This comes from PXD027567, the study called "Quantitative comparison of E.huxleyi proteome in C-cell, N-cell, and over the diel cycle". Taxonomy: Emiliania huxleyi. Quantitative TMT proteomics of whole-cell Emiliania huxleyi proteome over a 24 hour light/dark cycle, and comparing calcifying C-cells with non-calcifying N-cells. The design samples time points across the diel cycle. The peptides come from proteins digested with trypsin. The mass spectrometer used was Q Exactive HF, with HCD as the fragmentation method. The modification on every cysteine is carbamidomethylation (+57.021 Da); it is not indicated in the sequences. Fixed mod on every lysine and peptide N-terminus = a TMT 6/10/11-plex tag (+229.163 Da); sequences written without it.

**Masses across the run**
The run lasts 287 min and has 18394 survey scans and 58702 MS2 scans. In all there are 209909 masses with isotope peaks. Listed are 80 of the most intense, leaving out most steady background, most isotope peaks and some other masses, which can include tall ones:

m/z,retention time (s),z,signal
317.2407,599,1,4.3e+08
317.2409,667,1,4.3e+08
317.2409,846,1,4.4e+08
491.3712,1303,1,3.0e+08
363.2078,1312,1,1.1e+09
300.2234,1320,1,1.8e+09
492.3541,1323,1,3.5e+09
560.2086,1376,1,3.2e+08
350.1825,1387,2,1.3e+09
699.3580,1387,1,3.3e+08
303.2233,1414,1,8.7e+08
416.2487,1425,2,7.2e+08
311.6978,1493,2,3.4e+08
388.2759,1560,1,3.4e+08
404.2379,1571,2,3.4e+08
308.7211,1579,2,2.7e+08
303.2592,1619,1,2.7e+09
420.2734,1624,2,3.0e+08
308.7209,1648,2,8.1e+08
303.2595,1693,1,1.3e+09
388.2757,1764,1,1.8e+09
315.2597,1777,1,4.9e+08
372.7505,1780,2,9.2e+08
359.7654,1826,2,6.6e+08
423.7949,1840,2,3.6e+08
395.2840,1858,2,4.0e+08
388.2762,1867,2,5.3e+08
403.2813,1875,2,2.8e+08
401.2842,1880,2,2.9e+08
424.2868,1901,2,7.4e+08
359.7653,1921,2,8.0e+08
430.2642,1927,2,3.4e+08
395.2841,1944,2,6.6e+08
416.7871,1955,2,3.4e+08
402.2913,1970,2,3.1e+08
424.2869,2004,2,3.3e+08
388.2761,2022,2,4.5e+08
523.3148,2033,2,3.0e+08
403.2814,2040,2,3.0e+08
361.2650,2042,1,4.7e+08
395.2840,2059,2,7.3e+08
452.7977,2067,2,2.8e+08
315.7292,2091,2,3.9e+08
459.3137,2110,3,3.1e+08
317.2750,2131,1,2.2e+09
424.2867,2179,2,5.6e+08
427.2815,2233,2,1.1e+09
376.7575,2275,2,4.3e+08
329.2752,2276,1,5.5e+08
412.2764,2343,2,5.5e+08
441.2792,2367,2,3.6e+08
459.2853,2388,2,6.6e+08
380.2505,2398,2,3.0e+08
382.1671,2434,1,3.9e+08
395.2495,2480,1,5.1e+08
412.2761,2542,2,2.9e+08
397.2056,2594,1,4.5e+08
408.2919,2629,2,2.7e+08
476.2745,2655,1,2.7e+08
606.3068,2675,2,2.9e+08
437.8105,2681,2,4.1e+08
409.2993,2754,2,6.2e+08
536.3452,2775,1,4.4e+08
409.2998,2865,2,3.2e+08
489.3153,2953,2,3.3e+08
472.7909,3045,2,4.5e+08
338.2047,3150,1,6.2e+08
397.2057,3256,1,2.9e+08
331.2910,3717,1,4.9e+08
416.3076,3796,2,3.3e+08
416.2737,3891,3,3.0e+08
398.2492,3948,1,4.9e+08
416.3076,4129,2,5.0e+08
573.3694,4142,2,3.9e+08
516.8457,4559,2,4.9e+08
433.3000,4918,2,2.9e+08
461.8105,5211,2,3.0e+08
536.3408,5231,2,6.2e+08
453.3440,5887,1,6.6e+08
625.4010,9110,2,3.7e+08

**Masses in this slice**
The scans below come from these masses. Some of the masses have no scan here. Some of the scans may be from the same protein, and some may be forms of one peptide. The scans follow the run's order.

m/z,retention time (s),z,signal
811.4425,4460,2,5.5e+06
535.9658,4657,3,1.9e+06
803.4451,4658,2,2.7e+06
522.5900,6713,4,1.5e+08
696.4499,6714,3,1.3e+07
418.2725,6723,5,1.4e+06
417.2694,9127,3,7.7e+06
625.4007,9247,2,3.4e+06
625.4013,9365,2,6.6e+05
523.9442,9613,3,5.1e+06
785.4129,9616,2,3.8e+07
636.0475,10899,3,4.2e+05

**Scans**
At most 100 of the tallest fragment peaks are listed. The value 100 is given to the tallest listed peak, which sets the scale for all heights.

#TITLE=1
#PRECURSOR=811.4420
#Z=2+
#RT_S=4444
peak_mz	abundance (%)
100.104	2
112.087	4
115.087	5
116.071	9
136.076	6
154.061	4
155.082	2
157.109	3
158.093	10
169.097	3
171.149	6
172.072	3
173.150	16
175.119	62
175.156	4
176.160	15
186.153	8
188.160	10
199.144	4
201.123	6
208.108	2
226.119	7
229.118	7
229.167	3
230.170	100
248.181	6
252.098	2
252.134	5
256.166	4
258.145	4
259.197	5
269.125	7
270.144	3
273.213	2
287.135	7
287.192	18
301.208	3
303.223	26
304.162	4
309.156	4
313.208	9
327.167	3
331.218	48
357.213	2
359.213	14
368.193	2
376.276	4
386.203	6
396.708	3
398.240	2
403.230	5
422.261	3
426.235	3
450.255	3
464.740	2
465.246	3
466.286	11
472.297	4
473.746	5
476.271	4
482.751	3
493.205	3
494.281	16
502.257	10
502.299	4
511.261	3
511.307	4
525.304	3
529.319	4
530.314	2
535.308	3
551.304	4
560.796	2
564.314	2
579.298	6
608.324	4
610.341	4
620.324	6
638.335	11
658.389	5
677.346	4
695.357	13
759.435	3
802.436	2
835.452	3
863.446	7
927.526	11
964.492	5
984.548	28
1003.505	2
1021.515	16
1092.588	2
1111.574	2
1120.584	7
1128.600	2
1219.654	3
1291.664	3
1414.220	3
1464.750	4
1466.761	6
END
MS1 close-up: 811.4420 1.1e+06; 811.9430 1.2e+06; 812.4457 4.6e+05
Call: unknown

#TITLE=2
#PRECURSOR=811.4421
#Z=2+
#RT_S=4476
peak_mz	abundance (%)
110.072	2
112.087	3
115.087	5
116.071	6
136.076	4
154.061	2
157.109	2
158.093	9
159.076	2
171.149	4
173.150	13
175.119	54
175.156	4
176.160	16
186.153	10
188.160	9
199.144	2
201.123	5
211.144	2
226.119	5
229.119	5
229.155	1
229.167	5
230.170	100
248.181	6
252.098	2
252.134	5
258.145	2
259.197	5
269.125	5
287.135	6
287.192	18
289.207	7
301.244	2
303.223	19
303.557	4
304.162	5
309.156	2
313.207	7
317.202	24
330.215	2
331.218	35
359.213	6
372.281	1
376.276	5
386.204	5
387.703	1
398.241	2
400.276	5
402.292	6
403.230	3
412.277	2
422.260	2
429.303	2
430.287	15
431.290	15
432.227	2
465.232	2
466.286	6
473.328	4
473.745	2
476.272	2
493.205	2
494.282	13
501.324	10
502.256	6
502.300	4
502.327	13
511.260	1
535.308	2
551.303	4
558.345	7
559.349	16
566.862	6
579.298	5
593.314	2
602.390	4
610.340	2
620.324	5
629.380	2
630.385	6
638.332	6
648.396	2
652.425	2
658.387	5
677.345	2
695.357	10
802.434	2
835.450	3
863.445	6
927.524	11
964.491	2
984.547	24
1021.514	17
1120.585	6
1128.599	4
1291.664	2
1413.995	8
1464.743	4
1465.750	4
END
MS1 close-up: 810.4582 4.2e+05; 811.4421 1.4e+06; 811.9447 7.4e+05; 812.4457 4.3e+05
Call: no peptide assigned

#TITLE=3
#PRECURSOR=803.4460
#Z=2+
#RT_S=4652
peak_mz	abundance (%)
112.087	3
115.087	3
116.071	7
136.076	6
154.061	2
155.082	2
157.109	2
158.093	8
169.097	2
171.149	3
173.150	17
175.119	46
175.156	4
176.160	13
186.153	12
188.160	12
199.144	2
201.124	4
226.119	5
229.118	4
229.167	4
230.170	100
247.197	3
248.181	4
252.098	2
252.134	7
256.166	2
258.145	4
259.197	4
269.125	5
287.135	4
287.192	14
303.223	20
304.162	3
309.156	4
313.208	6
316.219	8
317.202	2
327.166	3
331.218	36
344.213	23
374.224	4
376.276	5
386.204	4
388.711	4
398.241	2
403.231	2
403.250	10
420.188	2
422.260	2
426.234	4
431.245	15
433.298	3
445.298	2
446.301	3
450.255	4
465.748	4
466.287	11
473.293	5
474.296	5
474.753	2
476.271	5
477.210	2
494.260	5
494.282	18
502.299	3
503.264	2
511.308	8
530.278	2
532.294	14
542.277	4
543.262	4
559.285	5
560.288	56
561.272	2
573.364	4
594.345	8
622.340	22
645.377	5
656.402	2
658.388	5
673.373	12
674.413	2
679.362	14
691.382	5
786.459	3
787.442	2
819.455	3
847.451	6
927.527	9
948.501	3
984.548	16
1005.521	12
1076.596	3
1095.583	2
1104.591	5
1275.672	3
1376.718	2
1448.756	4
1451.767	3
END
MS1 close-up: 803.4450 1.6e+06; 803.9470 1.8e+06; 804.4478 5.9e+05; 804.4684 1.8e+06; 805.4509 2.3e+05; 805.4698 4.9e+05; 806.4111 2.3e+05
Call: TYQGPATGVVVER
P(correct): 0.99
Protein: Ribulose bisphosphate carboxylase large chain (rbcL, Q4G3F4)
Fragment matches: 175.119: y1 | 304.162: y2 | 403.231: y3 | 502.299: y4 | 658.388: y6 | 927.527: y9 | 984.548: y10 | 1275.672: y12 | 331.218: b1 | 494.282: b2 | 622.340: b3 | 679.362: b4 | 847.451: b6 | 948.501: b7 | 1005.521: b8 | 1104.591: b9 | 157.109: y1-H2O | 158.093: y1-NH3 | 287.135: y2-NH3 | 386.204: y3-NH3 | 1095.583: y11-NH3 | 476.271: b2-H2O | 303.223: a1 | 466.287: a2 | 594.345: a3 | 819.455: a6 | 1076.596: a9 | 226.119: internal GPA | 256.166: internal GVV | 258.145: internal TGV | 327.166: internal GPAT | 426.234: internal PATGV | 112.087: R-NH3 immonium | 136.076: Y immonium | 230.170: cleaved tag

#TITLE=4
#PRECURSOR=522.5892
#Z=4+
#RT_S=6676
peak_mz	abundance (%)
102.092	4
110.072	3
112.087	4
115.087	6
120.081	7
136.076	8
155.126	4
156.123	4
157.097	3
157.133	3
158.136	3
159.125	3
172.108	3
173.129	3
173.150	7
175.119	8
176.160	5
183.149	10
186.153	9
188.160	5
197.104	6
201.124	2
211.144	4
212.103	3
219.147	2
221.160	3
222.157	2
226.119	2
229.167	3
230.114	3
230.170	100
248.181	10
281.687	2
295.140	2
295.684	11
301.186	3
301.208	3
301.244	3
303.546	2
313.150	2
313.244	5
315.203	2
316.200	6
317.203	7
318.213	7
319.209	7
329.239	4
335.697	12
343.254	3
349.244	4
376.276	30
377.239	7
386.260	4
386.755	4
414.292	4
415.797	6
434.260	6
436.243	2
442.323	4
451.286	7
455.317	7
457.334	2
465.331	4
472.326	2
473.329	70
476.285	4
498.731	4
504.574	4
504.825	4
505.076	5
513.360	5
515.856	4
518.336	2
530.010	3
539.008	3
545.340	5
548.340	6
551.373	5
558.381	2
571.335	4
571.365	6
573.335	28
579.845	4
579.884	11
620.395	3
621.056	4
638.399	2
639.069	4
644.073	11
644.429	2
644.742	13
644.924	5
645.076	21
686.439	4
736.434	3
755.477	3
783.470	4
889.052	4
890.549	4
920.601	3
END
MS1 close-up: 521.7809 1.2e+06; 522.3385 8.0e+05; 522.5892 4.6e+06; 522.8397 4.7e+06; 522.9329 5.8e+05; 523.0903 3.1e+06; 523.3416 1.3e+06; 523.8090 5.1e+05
Call: FGRP(+15.99)LLGATVKPK
P(correct): 0.55
Protein: Ribulose bisphosphate carboxylase large chain (rbcL, Q4G3F4), if the peptide is right
Fragment matches: 376.276: y1 | 473.329: y2 | 415.797: y3++ | 465.331: y4++ | 515.856: y5++ | 551.373: y6++ | 579.884: y7++ | 377.239: b1 | 434.260: b2 | 295.684: b3++ | 579.845: b9++ | 539.008: b11+++ | 571.365: b12+++ | 455.317: y2-H2O | 573.335: b3-NH3 | 571.335: b9-NH3++ | 349.244: a1 | 518.336: precursor-NH3++++ | 212.103: internal GAT-H2O | 230.114: internal GAT | 558.381: internal TVK | 112.087: R-NH3 immonium | 120.081: F immonium | 230.170: cleaved tag

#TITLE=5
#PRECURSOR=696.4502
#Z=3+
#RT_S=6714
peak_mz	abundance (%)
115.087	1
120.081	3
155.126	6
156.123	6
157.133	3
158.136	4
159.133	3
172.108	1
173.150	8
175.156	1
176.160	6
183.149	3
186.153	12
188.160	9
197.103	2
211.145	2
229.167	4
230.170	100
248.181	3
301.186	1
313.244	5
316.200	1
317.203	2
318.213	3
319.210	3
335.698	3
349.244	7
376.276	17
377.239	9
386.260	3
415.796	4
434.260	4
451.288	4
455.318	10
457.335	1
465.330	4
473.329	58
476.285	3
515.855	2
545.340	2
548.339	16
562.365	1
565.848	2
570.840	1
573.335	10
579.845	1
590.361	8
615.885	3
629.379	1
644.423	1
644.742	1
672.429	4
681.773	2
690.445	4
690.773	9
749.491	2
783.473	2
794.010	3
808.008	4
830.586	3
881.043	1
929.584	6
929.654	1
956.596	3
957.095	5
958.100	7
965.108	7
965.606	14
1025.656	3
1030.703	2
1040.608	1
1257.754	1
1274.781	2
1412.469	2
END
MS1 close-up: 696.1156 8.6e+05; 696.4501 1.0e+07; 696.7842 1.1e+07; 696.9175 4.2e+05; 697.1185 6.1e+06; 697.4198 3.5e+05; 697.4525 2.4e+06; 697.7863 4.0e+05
Call: FGRP(+15.99)LLGATVKPK
P(correct): 0.25
Protein: Ribulose bisphosphate carboxylase large chain (rbcL, Q4G3F4), if the peptide is right
Fragment matches: 376.276: y1 | 473.329: y2 | 830.586: y3 | 415.796: y3++ | 929.654: y4 | 465.330: y4++ | 1030.703: y5 | 515.855: y5++ | 749.491: y10++ | 377.239: b1 | 434.260: b2 | 590.361: b3 | 929.584: b6 | 579.845: b9++ | 1257.754: b10 | 629.379: b10++ | 808.008: b11++ | 455.318: y2-H2O | 573.335: b3-NH3 | 1040.608: b8-NH3 | 570.840: b9-H2O++ | 349.244: a1 | 562.365: a3 | 690.445: precursor-H2O+++ | 690.773: precursor-NH3+++ | 120.081: F immonium | 230.170: cleaved tag

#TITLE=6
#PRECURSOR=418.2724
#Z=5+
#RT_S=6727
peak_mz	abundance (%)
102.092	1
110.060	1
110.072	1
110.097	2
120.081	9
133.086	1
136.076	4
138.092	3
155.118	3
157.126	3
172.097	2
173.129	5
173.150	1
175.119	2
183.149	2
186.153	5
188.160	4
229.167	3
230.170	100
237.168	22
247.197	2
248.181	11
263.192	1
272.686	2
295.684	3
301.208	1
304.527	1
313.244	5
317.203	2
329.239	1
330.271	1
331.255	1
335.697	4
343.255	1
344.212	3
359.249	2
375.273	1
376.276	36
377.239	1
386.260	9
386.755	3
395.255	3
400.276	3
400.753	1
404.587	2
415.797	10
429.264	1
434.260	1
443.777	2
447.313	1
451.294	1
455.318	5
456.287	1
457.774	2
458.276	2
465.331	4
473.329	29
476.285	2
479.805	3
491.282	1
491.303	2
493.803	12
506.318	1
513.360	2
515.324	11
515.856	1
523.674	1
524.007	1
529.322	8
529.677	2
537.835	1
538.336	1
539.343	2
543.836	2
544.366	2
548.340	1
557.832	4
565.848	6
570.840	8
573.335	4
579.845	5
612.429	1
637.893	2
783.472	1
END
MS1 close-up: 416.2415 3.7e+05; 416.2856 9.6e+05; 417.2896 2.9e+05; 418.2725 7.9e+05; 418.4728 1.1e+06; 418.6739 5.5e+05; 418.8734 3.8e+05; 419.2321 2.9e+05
Call: unassigned

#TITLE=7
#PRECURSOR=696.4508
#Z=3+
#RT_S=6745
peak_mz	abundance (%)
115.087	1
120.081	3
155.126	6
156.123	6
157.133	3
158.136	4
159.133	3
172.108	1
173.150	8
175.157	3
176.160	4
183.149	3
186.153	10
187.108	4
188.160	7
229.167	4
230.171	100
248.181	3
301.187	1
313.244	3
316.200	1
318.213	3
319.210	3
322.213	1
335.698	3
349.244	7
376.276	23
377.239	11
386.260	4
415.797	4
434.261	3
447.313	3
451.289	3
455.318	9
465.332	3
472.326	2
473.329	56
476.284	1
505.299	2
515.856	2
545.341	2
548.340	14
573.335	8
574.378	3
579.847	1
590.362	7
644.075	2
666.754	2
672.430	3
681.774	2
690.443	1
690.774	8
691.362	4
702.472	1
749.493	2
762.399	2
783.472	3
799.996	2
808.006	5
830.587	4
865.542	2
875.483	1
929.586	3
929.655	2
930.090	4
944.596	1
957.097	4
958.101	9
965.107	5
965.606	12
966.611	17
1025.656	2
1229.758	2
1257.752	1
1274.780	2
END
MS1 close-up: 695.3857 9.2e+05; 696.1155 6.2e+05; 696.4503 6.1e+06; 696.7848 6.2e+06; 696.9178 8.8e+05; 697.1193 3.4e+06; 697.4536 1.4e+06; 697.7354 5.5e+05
Call: FGRP(+15.99)LLGATVKPK
P(correct): 0.55
Protein: Ribulose bisphosphate carboxylase large chain (rbcL, Q4G3F4), if the peptide is right
Fragment matches: 376.276: y1 | 473.329: y2 | 830.587: y3 | 415.797: y3++ | 929.655: y4 | 465.332: y4++ | 515.856: y5++ | 749.493: y10++ | 377.239: b1 | 434.261: b2 | 590.362: b3 | 929.586: b6 | 579.847: b9++ | 1257.752: b10 | 808.006: b11++ | 455.318: y2-H2O | 573.335: b3-NH3 | 349.244: a1 | 1229.758: a10 | 690.443: precursor-H2O+++ | 690.774: precursor-NH3+++ | 120.081: F immonium | 230.171: cleaved tag

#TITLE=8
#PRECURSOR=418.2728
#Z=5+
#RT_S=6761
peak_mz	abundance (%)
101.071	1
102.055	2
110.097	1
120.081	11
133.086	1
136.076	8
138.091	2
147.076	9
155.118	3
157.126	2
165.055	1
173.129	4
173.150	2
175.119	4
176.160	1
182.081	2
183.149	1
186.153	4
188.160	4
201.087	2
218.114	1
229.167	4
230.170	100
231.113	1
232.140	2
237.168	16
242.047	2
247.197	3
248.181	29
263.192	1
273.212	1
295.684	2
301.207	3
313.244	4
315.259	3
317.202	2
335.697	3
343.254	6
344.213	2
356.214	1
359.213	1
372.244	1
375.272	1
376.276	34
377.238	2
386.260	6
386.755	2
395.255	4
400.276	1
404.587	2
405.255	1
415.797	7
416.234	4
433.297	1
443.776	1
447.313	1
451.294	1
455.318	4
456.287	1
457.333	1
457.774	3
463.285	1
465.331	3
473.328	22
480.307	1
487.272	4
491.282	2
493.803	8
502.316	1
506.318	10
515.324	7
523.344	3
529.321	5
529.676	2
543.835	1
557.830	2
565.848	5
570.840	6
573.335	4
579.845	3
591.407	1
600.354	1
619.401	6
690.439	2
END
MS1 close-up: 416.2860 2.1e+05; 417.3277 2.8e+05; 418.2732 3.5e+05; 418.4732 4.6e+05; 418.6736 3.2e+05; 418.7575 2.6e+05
Call: FGRP(+15.99)LLGATVKPK
P(correct): 0.65
Protein: Ribulose bisphosphate carboxylase large chain (rbcL, Q4G3F4), if the peptide is right
Fragment matches: 376.276: y1 | 473.328: y2 | 237.168: y2++ | 415.797: y3++ | 465.331: y4++ | 377.238: b1 | 295.684: b3++ | 493.803: b7++ | 529.321: b8++ | 579.845: b9++ | 455.318: y2-H2O | 573.335: b3-NH3 | 456.287: b6-H2O++ | 570.840: b9-H2O++ | 120.081: F immonium | 230.170: cleaved tag

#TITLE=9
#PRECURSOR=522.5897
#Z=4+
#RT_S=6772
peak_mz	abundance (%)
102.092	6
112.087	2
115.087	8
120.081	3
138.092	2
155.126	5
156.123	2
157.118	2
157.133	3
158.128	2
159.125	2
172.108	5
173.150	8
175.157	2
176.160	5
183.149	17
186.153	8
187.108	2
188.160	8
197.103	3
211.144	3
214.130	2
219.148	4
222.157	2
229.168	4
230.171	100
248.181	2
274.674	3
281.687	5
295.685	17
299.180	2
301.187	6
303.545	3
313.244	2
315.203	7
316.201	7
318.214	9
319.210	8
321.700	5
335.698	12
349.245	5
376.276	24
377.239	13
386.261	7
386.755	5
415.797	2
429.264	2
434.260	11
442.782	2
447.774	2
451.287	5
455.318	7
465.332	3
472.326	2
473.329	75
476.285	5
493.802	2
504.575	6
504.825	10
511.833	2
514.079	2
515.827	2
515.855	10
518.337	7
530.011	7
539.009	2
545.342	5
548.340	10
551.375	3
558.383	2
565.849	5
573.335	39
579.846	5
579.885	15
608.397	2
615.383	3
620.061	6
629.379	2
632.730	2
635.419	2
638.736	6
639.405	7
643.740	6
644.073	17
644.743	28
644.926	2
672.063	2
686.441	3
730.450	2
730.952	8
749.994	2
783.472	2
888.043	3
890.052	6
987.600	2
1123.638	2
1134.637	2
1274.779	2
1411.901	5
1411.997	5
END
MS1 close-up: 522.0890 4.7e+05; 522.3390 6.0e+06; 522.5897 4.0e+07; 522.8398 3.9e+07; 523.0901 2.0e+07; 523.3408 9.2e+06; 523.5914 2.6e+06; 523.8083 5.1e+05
Call: FGRP(+15.99)LLGATVKPK
P(correct): 0.65
Protein: Ribulose bisphosphate carboxylase large chain (rbcL, Q4G3F4), if the peptide is right
Fragment matches: 376.276: y1 | 473.329: y2 | 415.797: y3++ | 465.332: y4++ | 515.855: y5++ | 551.375: y6++ | 579.885: y7++ | 377.239: b1 | 434.260: b2 | 295.685: b3++ | 493.802: b7++ | 579.846: b9++ | 629.379: b10++ | 539.009: b11+++ | 455.318: y2-H2O | 573.335: b3-NH3 | 349.245: a1 | 518.337: precursor-NH3++++ | 558.383: internal TVK | 112.087: R-NH3 immonium | 120.081: F immonium | 230.171: cleaved tag

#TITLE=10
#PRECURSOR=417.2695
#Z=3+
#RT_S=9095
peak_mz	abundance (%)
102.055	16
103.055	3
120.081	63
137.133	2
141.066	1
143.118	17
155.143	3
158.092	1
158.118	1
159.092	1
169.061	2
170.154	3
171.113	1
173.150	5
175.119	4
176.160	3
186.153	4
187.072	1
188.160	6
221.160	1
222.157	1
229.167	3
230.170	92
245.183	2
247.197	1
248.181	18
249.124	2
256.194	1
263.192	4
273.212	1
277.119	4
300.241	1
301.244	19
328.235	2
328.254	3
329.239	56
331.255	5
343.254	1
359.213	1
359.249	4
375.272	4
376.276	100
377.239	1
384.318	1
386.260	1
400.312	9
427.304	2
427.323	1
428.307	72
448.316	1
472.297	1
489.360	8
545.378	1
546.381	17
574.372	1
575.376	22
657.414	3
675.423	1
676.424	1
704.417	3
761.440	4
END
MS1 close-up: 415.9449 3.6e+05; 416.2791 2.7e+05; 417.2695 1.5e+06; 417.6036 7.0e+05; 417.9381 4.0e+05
Call: VVFEGLK
P(correct): 0.99
Protein: Ribulose bisphosphate carboxylase large chain (rbcL, Q4G3F4)
Fragment matches: 376.276: y1 | 489.360: y2 | 245.183: y2++ | 546.381: y3 | 675.423: y4 | 329.239: b1 | 428.307: b2 | 575.376: b3 | 704.417: b4 | 761.440: b5 | 359.249: y1-NH3 | 657.414: y4-H2O | 301.244: a1 | 400.312: a2 | 676.424: a4 | 143.118: internal GL-CO | 169.061: internal EG-H2O | 171.113: internal GL | 187.072: internal EG | 249.124: internal FE-CO | 277.119: internal FE | 102.055: E immonium | 120.081: F immonium | 230.170: cleaved tag

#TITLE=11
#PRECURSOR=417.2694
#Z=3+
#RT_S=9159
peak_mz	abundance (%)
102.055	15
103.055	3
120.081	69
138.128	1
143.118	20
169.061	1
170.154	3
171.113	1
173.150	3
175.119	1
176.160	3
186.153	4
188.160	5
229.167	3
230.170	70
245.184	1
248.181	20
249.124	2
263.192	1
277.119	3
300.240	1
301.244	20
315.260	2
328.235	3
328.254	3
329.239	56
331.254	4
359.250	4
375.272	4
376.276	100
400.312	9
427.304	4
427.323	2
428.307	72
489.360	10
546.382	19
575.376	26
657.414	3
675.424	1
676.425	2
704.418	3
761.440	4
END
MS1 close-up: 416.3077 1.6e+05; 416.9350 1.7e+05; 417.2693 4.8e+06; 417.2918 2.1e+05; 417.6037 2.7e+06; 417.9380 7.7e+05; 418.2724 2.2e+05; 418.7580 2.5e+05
Same precursor as scan 10. Recurring here: scan 10's b3, b4, b5, y1, y2, y2++, y3 and y4.
Call: VVFEGLK
P(correct): 0.99
Protein: Ribulose bisphosphate carboxylase large chain (rbcL, Q4G3F4)
Fragment matches: 376.276: y1 | 489.360: y2 | 245.184: y2++ | 546.382: y3 | 675.424: y4 | 329.239: b1 | 428.307: b2 | 575.376: b3 | 704.418: b4 | 761.440: b5 | 359.250: y1-NH3 | 657.414: y4-H2O | 301.244: a1 | 400.312: a2 | 676.425: a4 | 143.118: internal GL-CO | 171.113: internal GL | 249.124: internal FE-CO | 277.119: internal FE | 102.055: E immonium | 120.081: F immonium | 230.170: cleaved tag

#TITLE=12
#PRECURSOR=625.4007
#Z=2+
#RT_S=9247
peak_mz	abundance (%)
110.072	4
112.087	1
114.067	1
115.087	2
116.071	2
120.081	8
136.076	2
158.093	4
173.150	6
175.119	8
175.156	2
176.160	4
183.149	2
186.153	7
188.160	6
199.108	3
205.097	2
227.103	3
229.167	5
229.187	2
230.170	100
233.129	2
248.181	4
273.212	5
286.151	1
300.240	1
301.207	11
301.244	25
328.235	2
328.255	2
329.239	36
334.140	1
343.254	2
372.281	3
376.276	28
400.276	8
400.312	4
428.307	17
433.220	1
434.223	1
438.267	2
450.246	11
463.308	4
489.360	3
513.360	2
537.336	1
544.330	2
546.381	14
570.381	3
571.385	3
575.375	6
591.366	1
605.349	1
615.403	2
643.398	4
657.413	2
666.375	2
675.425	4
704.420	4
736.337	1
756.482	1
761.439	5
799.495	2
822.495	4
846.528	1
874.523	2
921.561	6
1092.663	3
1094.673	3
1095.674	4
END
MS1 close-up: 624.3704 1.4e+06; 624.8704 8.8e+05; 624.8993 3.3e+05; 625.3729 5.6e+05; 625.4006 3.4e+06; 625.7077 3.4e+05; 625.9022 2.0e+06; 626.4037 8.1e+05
The same neutral mass as scan 10, at another charge, but 3 min later. Recurring here: that scan's b2, b3, b4, b5, y1, y2, y3 and y4.
Call: VVFEGLK
P(correct): 0.99
Protein: Ribulose bisphosphate carboxylase large chain (rbcL, Q4G3F4)
Fragment matches: 376.276: y1 | 489.360: y2 | 546.381: y3 | 675.425: y4 | 822.495: y5 | 921.561: y6 | 329.239: b1 | 428.307: b2 | 575.375: b3 | 704.420: b4 | 761.439: b5 | 874.523: b6 | 657.413: y4-H2O | 301.244: a1 | 400.312: a2 | 846.528: a6 | 334.140: internal FEG | 120.081: F immonium | 230.170: cleaved tag
Likely co-fragmented peptide: SIGGVLLPESTQSK, charge 3, m/z 625.37; its peaks: 463.308: y2 | 544.330: b4 | 591.366: y3 | 643.398: b5 | 756.482: b6

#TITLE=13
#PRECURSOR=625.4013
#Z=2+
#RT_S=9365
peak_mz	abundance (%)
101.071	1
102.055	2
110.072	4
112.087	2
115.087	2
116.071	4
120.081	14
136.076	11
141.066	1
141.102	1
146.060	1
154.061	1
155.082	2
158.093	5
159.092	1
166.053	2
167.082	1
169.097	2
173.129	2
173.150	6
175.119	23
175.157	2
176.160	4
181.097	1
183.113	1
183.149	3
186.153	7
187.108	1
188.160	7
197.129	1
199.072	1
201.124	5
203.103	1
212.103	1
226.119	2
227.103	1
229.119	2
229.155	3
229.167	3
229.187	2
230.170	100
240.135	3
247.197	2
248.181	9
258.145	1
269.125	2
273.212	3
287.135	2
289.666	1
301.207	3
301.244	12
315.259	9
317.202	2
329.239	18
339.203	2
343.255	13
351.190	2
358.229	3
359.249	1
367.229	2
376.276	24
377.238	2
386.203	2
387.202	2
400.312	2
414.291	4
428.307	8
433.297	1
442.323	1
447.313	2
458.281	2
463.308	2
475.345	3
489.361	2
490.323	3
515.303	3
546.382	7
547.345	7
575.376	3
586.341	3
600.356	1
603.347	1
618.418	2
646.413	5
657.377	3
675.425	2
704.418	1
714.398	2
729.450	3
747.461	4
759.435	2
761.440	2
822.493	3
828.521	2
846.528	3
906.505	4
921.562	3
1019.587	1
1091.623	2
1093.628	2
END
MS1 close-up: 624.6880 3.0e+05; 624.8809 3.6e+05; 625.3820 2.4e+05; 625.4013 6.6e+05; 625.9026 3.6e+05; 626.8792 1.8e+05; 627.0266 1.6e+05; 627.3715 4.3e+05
Same precursor as scan 12, but 2 min later. Recurring here: scan 12's b4, b5, y1, y2, y3, y4, y5 and y6.
Call: VVFEGLK
P(correct): 0.99
Protein: Ribulose bisphosphate carboxylase large chain (rbcL, Q4G3F4)
Fragment matches: 376.276: y1 | 489.361: y2 | 546.382: y3 | 675.425: y4 | 822.493: y5 | 921.562: y6 | 329.239: b1 | 428.307: b2 | 575.376: b3 | 704.418: b4 | 761.440: b5 | 359.249: y1-NH3 | 301.244: a1 | 400.312: a2 | 102.055: E immonium | 120.081: F immonium | 230.170: cleaved tag
Likely co-fragmented peptide: LFGVTVVER, charge 2, m/z 624.88; its peaks: 175.119: y1 | 490.323: b2 | 547.345: b3 | 603.347: y5 | 646.413: b4 | 747.461: b5 | 759.435: y7 | 846.528: b6 | 906.505: y8

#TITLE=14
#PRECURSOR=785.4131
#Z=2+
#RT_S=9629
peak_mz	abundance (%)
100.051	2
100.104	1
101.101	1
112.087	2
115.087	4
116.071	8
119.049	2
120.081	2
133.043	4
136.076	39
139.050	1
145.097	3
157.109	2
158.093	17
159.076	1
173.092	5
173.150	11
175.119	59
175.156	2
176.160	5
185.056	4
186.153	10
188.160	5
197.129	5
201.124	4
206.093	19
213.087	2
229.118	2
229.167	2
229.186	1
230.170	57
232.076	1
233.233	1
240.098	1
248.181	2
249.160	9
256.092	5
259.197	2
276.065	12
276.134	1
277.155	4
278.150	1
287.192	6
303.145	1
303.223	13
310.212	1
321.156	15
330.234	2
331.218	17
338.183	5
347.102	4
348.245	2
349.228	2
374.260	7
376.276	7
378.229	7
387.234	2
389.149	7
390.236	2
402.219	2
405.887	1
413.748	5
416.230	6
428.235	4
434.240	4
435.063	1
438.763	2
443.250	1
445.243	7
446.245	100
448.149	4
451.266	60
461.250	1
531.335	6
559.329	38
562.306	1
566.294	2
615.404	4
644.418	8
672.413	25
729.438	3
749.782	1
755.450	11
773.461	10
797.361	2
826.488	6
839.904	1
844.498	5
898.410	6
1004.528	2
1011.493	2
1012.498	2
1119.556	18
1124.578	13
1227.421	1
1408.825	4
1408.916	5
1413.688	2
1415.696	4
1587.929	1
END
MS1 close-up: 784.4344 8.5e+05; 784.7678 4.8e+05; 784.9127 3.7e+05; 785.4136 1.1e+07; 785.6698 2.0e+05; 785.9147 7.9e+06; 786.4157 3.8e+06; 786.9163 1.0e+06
Call: TDLLTACDLYR
P(correct): 0.99
Protein: Ribulose bisphosphate carboxylase large chain (rbcL, Q4G3F4)
Fragment matches: 175.119: y1 | 338.183: y2 | 451.266: y3 | 566.294: y4 | 797.361: y6 | 898.410: y7 | 1011.493: y8 | 1124.578: y9 | 331.218: b1 | 446.245: b2 | 559.329: b3 | 672.413: b4 | 773.461: b5 | 844.498: b6 | 1004.528: b7 | 1119.556: b8 | 157.109: y1-H2O | 158.093: y1-NH3 | 321.156: y2-NH3 | 434.240: y3-NH3 | 428.235: b2-H2O | 755.450: b5-H2O | 826.488: b6-H2O | 303.223: a1 | 531.335: a3 | 644.418: a4 | 145.097: internal TA-CO | 173.092: internal TA | 201.124: internal DL-CO | 229.118: internal DL | 232.076: internal AC | 249.160: internal LY-CO | 276.065: internal CD | 277.155: internal LY | 347.102: internal ACD | 389.149: internal CDL | 443.250: internal DLLT | 448.149: internal TACD | 112.087: R-NH3 immonium | 133.043: C(cam) immonium | 136.076: Y immonium | 230.170: cleaved tag

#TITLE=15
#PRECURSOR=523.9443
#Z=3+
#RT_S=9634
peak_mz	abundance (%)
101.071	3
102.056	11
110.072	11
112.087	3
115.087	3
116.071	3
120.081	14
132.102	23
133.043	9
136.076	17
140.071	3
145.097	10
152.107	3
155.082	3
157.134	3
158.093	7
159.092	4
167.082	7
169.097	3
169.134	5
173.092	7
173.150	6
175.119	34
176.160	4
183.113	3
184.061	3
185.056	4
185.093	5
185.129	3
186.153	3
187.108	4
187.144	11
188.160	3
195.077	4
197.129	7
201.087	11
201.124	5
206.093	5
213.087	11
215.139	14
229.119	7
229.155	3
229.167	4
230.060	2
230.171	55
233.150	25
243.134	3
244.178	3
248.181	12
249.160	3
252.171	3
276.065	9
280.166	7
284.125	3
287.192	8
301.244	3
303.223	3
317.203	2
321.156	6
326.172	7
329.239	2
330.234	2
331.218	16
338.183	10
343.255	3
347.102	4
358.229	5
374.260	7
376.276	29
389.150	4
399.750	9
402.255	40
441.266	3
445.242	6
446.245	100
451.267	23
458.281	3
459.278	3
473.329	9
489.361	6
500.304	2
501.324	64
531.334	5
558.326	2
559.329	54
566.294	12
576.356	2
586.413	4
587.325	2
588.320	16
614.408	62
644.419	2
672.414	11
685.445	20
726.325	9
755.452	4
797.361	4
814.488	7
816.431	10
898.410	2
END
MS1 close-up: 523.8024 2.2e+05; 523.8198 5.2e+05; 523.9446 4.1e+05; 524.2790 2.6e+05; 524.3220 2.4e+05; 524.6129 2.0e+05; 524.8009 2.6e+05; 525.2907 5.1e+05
The same neutral mass as scan 14, at another charge and at about the same time. Shared peaks include that scan's b3, b4, y1, y2, y3, y4, y6 and y7.
Call: TDLLTACDLYR
P(correct): 0.99
Protein: Ribulose bisphosphate carboxylase large chain (rbcL, Q4G3F4)
Fragment matches: 175.119: y1 | 338.183: y2 | 451.267: y3 | 566.294: y4 | 726.325: y5 | 797.361: y6 | 898.410: y7 | 331.218: b1 | 446.245: b2 | 559.329: b3 | 672.414: b4 | 158.093: y1-NH3 | 321.156: y2-NH3 | 755.452: b5-H2O | 303.223: a1 | 531.334: a3 | 644.419: a4 | 347.102: internal ACD | 389.150: internal CDL | 112.087: R-NH3 immonium | 133.043: C(cam) immonium | 136.076: Y immonium | 230.171: cleaved tag

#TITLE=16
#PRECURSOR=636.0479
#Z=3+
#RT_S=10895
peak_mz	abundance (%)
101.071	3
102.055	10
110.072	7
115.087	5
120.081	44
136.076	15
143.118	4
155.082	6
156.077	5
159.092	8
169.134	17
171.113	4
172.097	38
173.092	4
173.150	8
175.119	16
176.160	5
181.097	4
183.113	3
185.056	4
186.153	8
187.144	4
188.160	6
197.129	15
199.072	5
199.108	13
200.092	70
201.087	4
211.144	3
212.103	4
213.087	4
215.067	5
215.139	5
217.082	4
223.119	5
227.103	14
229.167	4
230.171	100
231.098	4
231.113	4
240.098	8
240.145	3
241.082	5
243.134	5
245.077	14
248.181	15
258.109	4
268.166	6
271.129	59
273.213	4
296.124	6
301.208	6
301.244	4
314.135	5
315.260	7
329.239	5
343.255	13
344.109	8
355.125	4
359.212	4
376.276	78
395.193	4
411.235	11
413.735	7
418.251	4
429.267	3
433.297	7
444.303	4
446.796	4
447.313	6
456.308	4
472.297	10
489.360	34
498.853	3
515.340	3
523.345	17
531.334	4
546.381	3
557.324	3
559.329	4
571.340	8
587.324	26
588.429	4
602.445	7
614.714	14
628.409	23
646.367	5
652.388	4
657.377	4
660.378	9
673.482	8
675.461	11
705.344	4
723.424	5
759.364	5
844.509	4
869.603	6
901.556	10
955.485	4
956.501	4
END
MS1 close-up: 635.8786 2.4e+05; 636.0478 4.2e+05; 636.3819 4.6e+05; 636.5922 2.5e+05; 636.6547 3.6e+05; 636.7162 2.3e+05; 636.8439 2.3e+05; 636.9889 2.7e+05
Call: LEDM(+15.99)RFPVALLK
P(correct): 0.90
Protein: Ribulose bisphosphate carboxylase large chain (rbcL, Q4G3F4)
Fragment matches: 376.276: y1 | 489.360: y2 | 602.445: y3 | 673.482: y4 | 869.603: y6 | 343.255: b1 | 472.297: b2 | 587.324: b3 | 315.260: a1 | 444.303: a2 | 559.329: a3 | 614.714: precursor-CH4SO+++ | 268.166: internal PVA | 102.055: E immonium | 120.081: F immonium | 230.171: cleaved tag

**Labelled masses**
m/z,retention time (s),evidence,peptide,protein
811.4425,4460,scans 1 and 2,unlabelled,-
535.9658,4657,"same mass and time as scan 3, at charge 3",TYQGPATGVVVER,rbcL
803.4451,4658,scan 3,TYQGPATGVVVER,rbcL
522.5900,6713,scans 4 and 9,FGRP(+15.99)LLGATVKPK (uncertain),"rbcL, if the peptide is right"
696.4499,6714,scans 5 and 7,FGRP(+15.99)LLGATVKPK (uncertain),"rbcL, if the peptide is right"
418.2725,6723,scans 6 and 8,FGRP(+15.99)LLGATVKPK (uncertain),"rbcL, if the peptide is right"
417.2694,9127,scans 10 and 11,VVFEGLK,rbcL
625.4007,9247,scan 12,VVFEGLK,rbcL
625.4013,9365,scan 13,VVFEGLK,rbcL
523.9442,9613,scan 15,TDLLTACDLYR,rbcL
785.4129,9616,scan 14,TDLLTACDLYR,rbcL
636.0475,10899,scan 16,LEDM(+15.99)RFPVALLK,rbcL

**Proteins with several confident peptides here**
- Scans 3, 10, 11, 12, 13, 14, 15 and 16: 4 peptides of Ribulose bisphosphate carboxylase large chain (rbcL, Q4G3F4). These scans cover residues 75-85, 139-163 and 192-198 of its 488 residues. Scans 4, 5, 7, 8 and 9 may belong here too.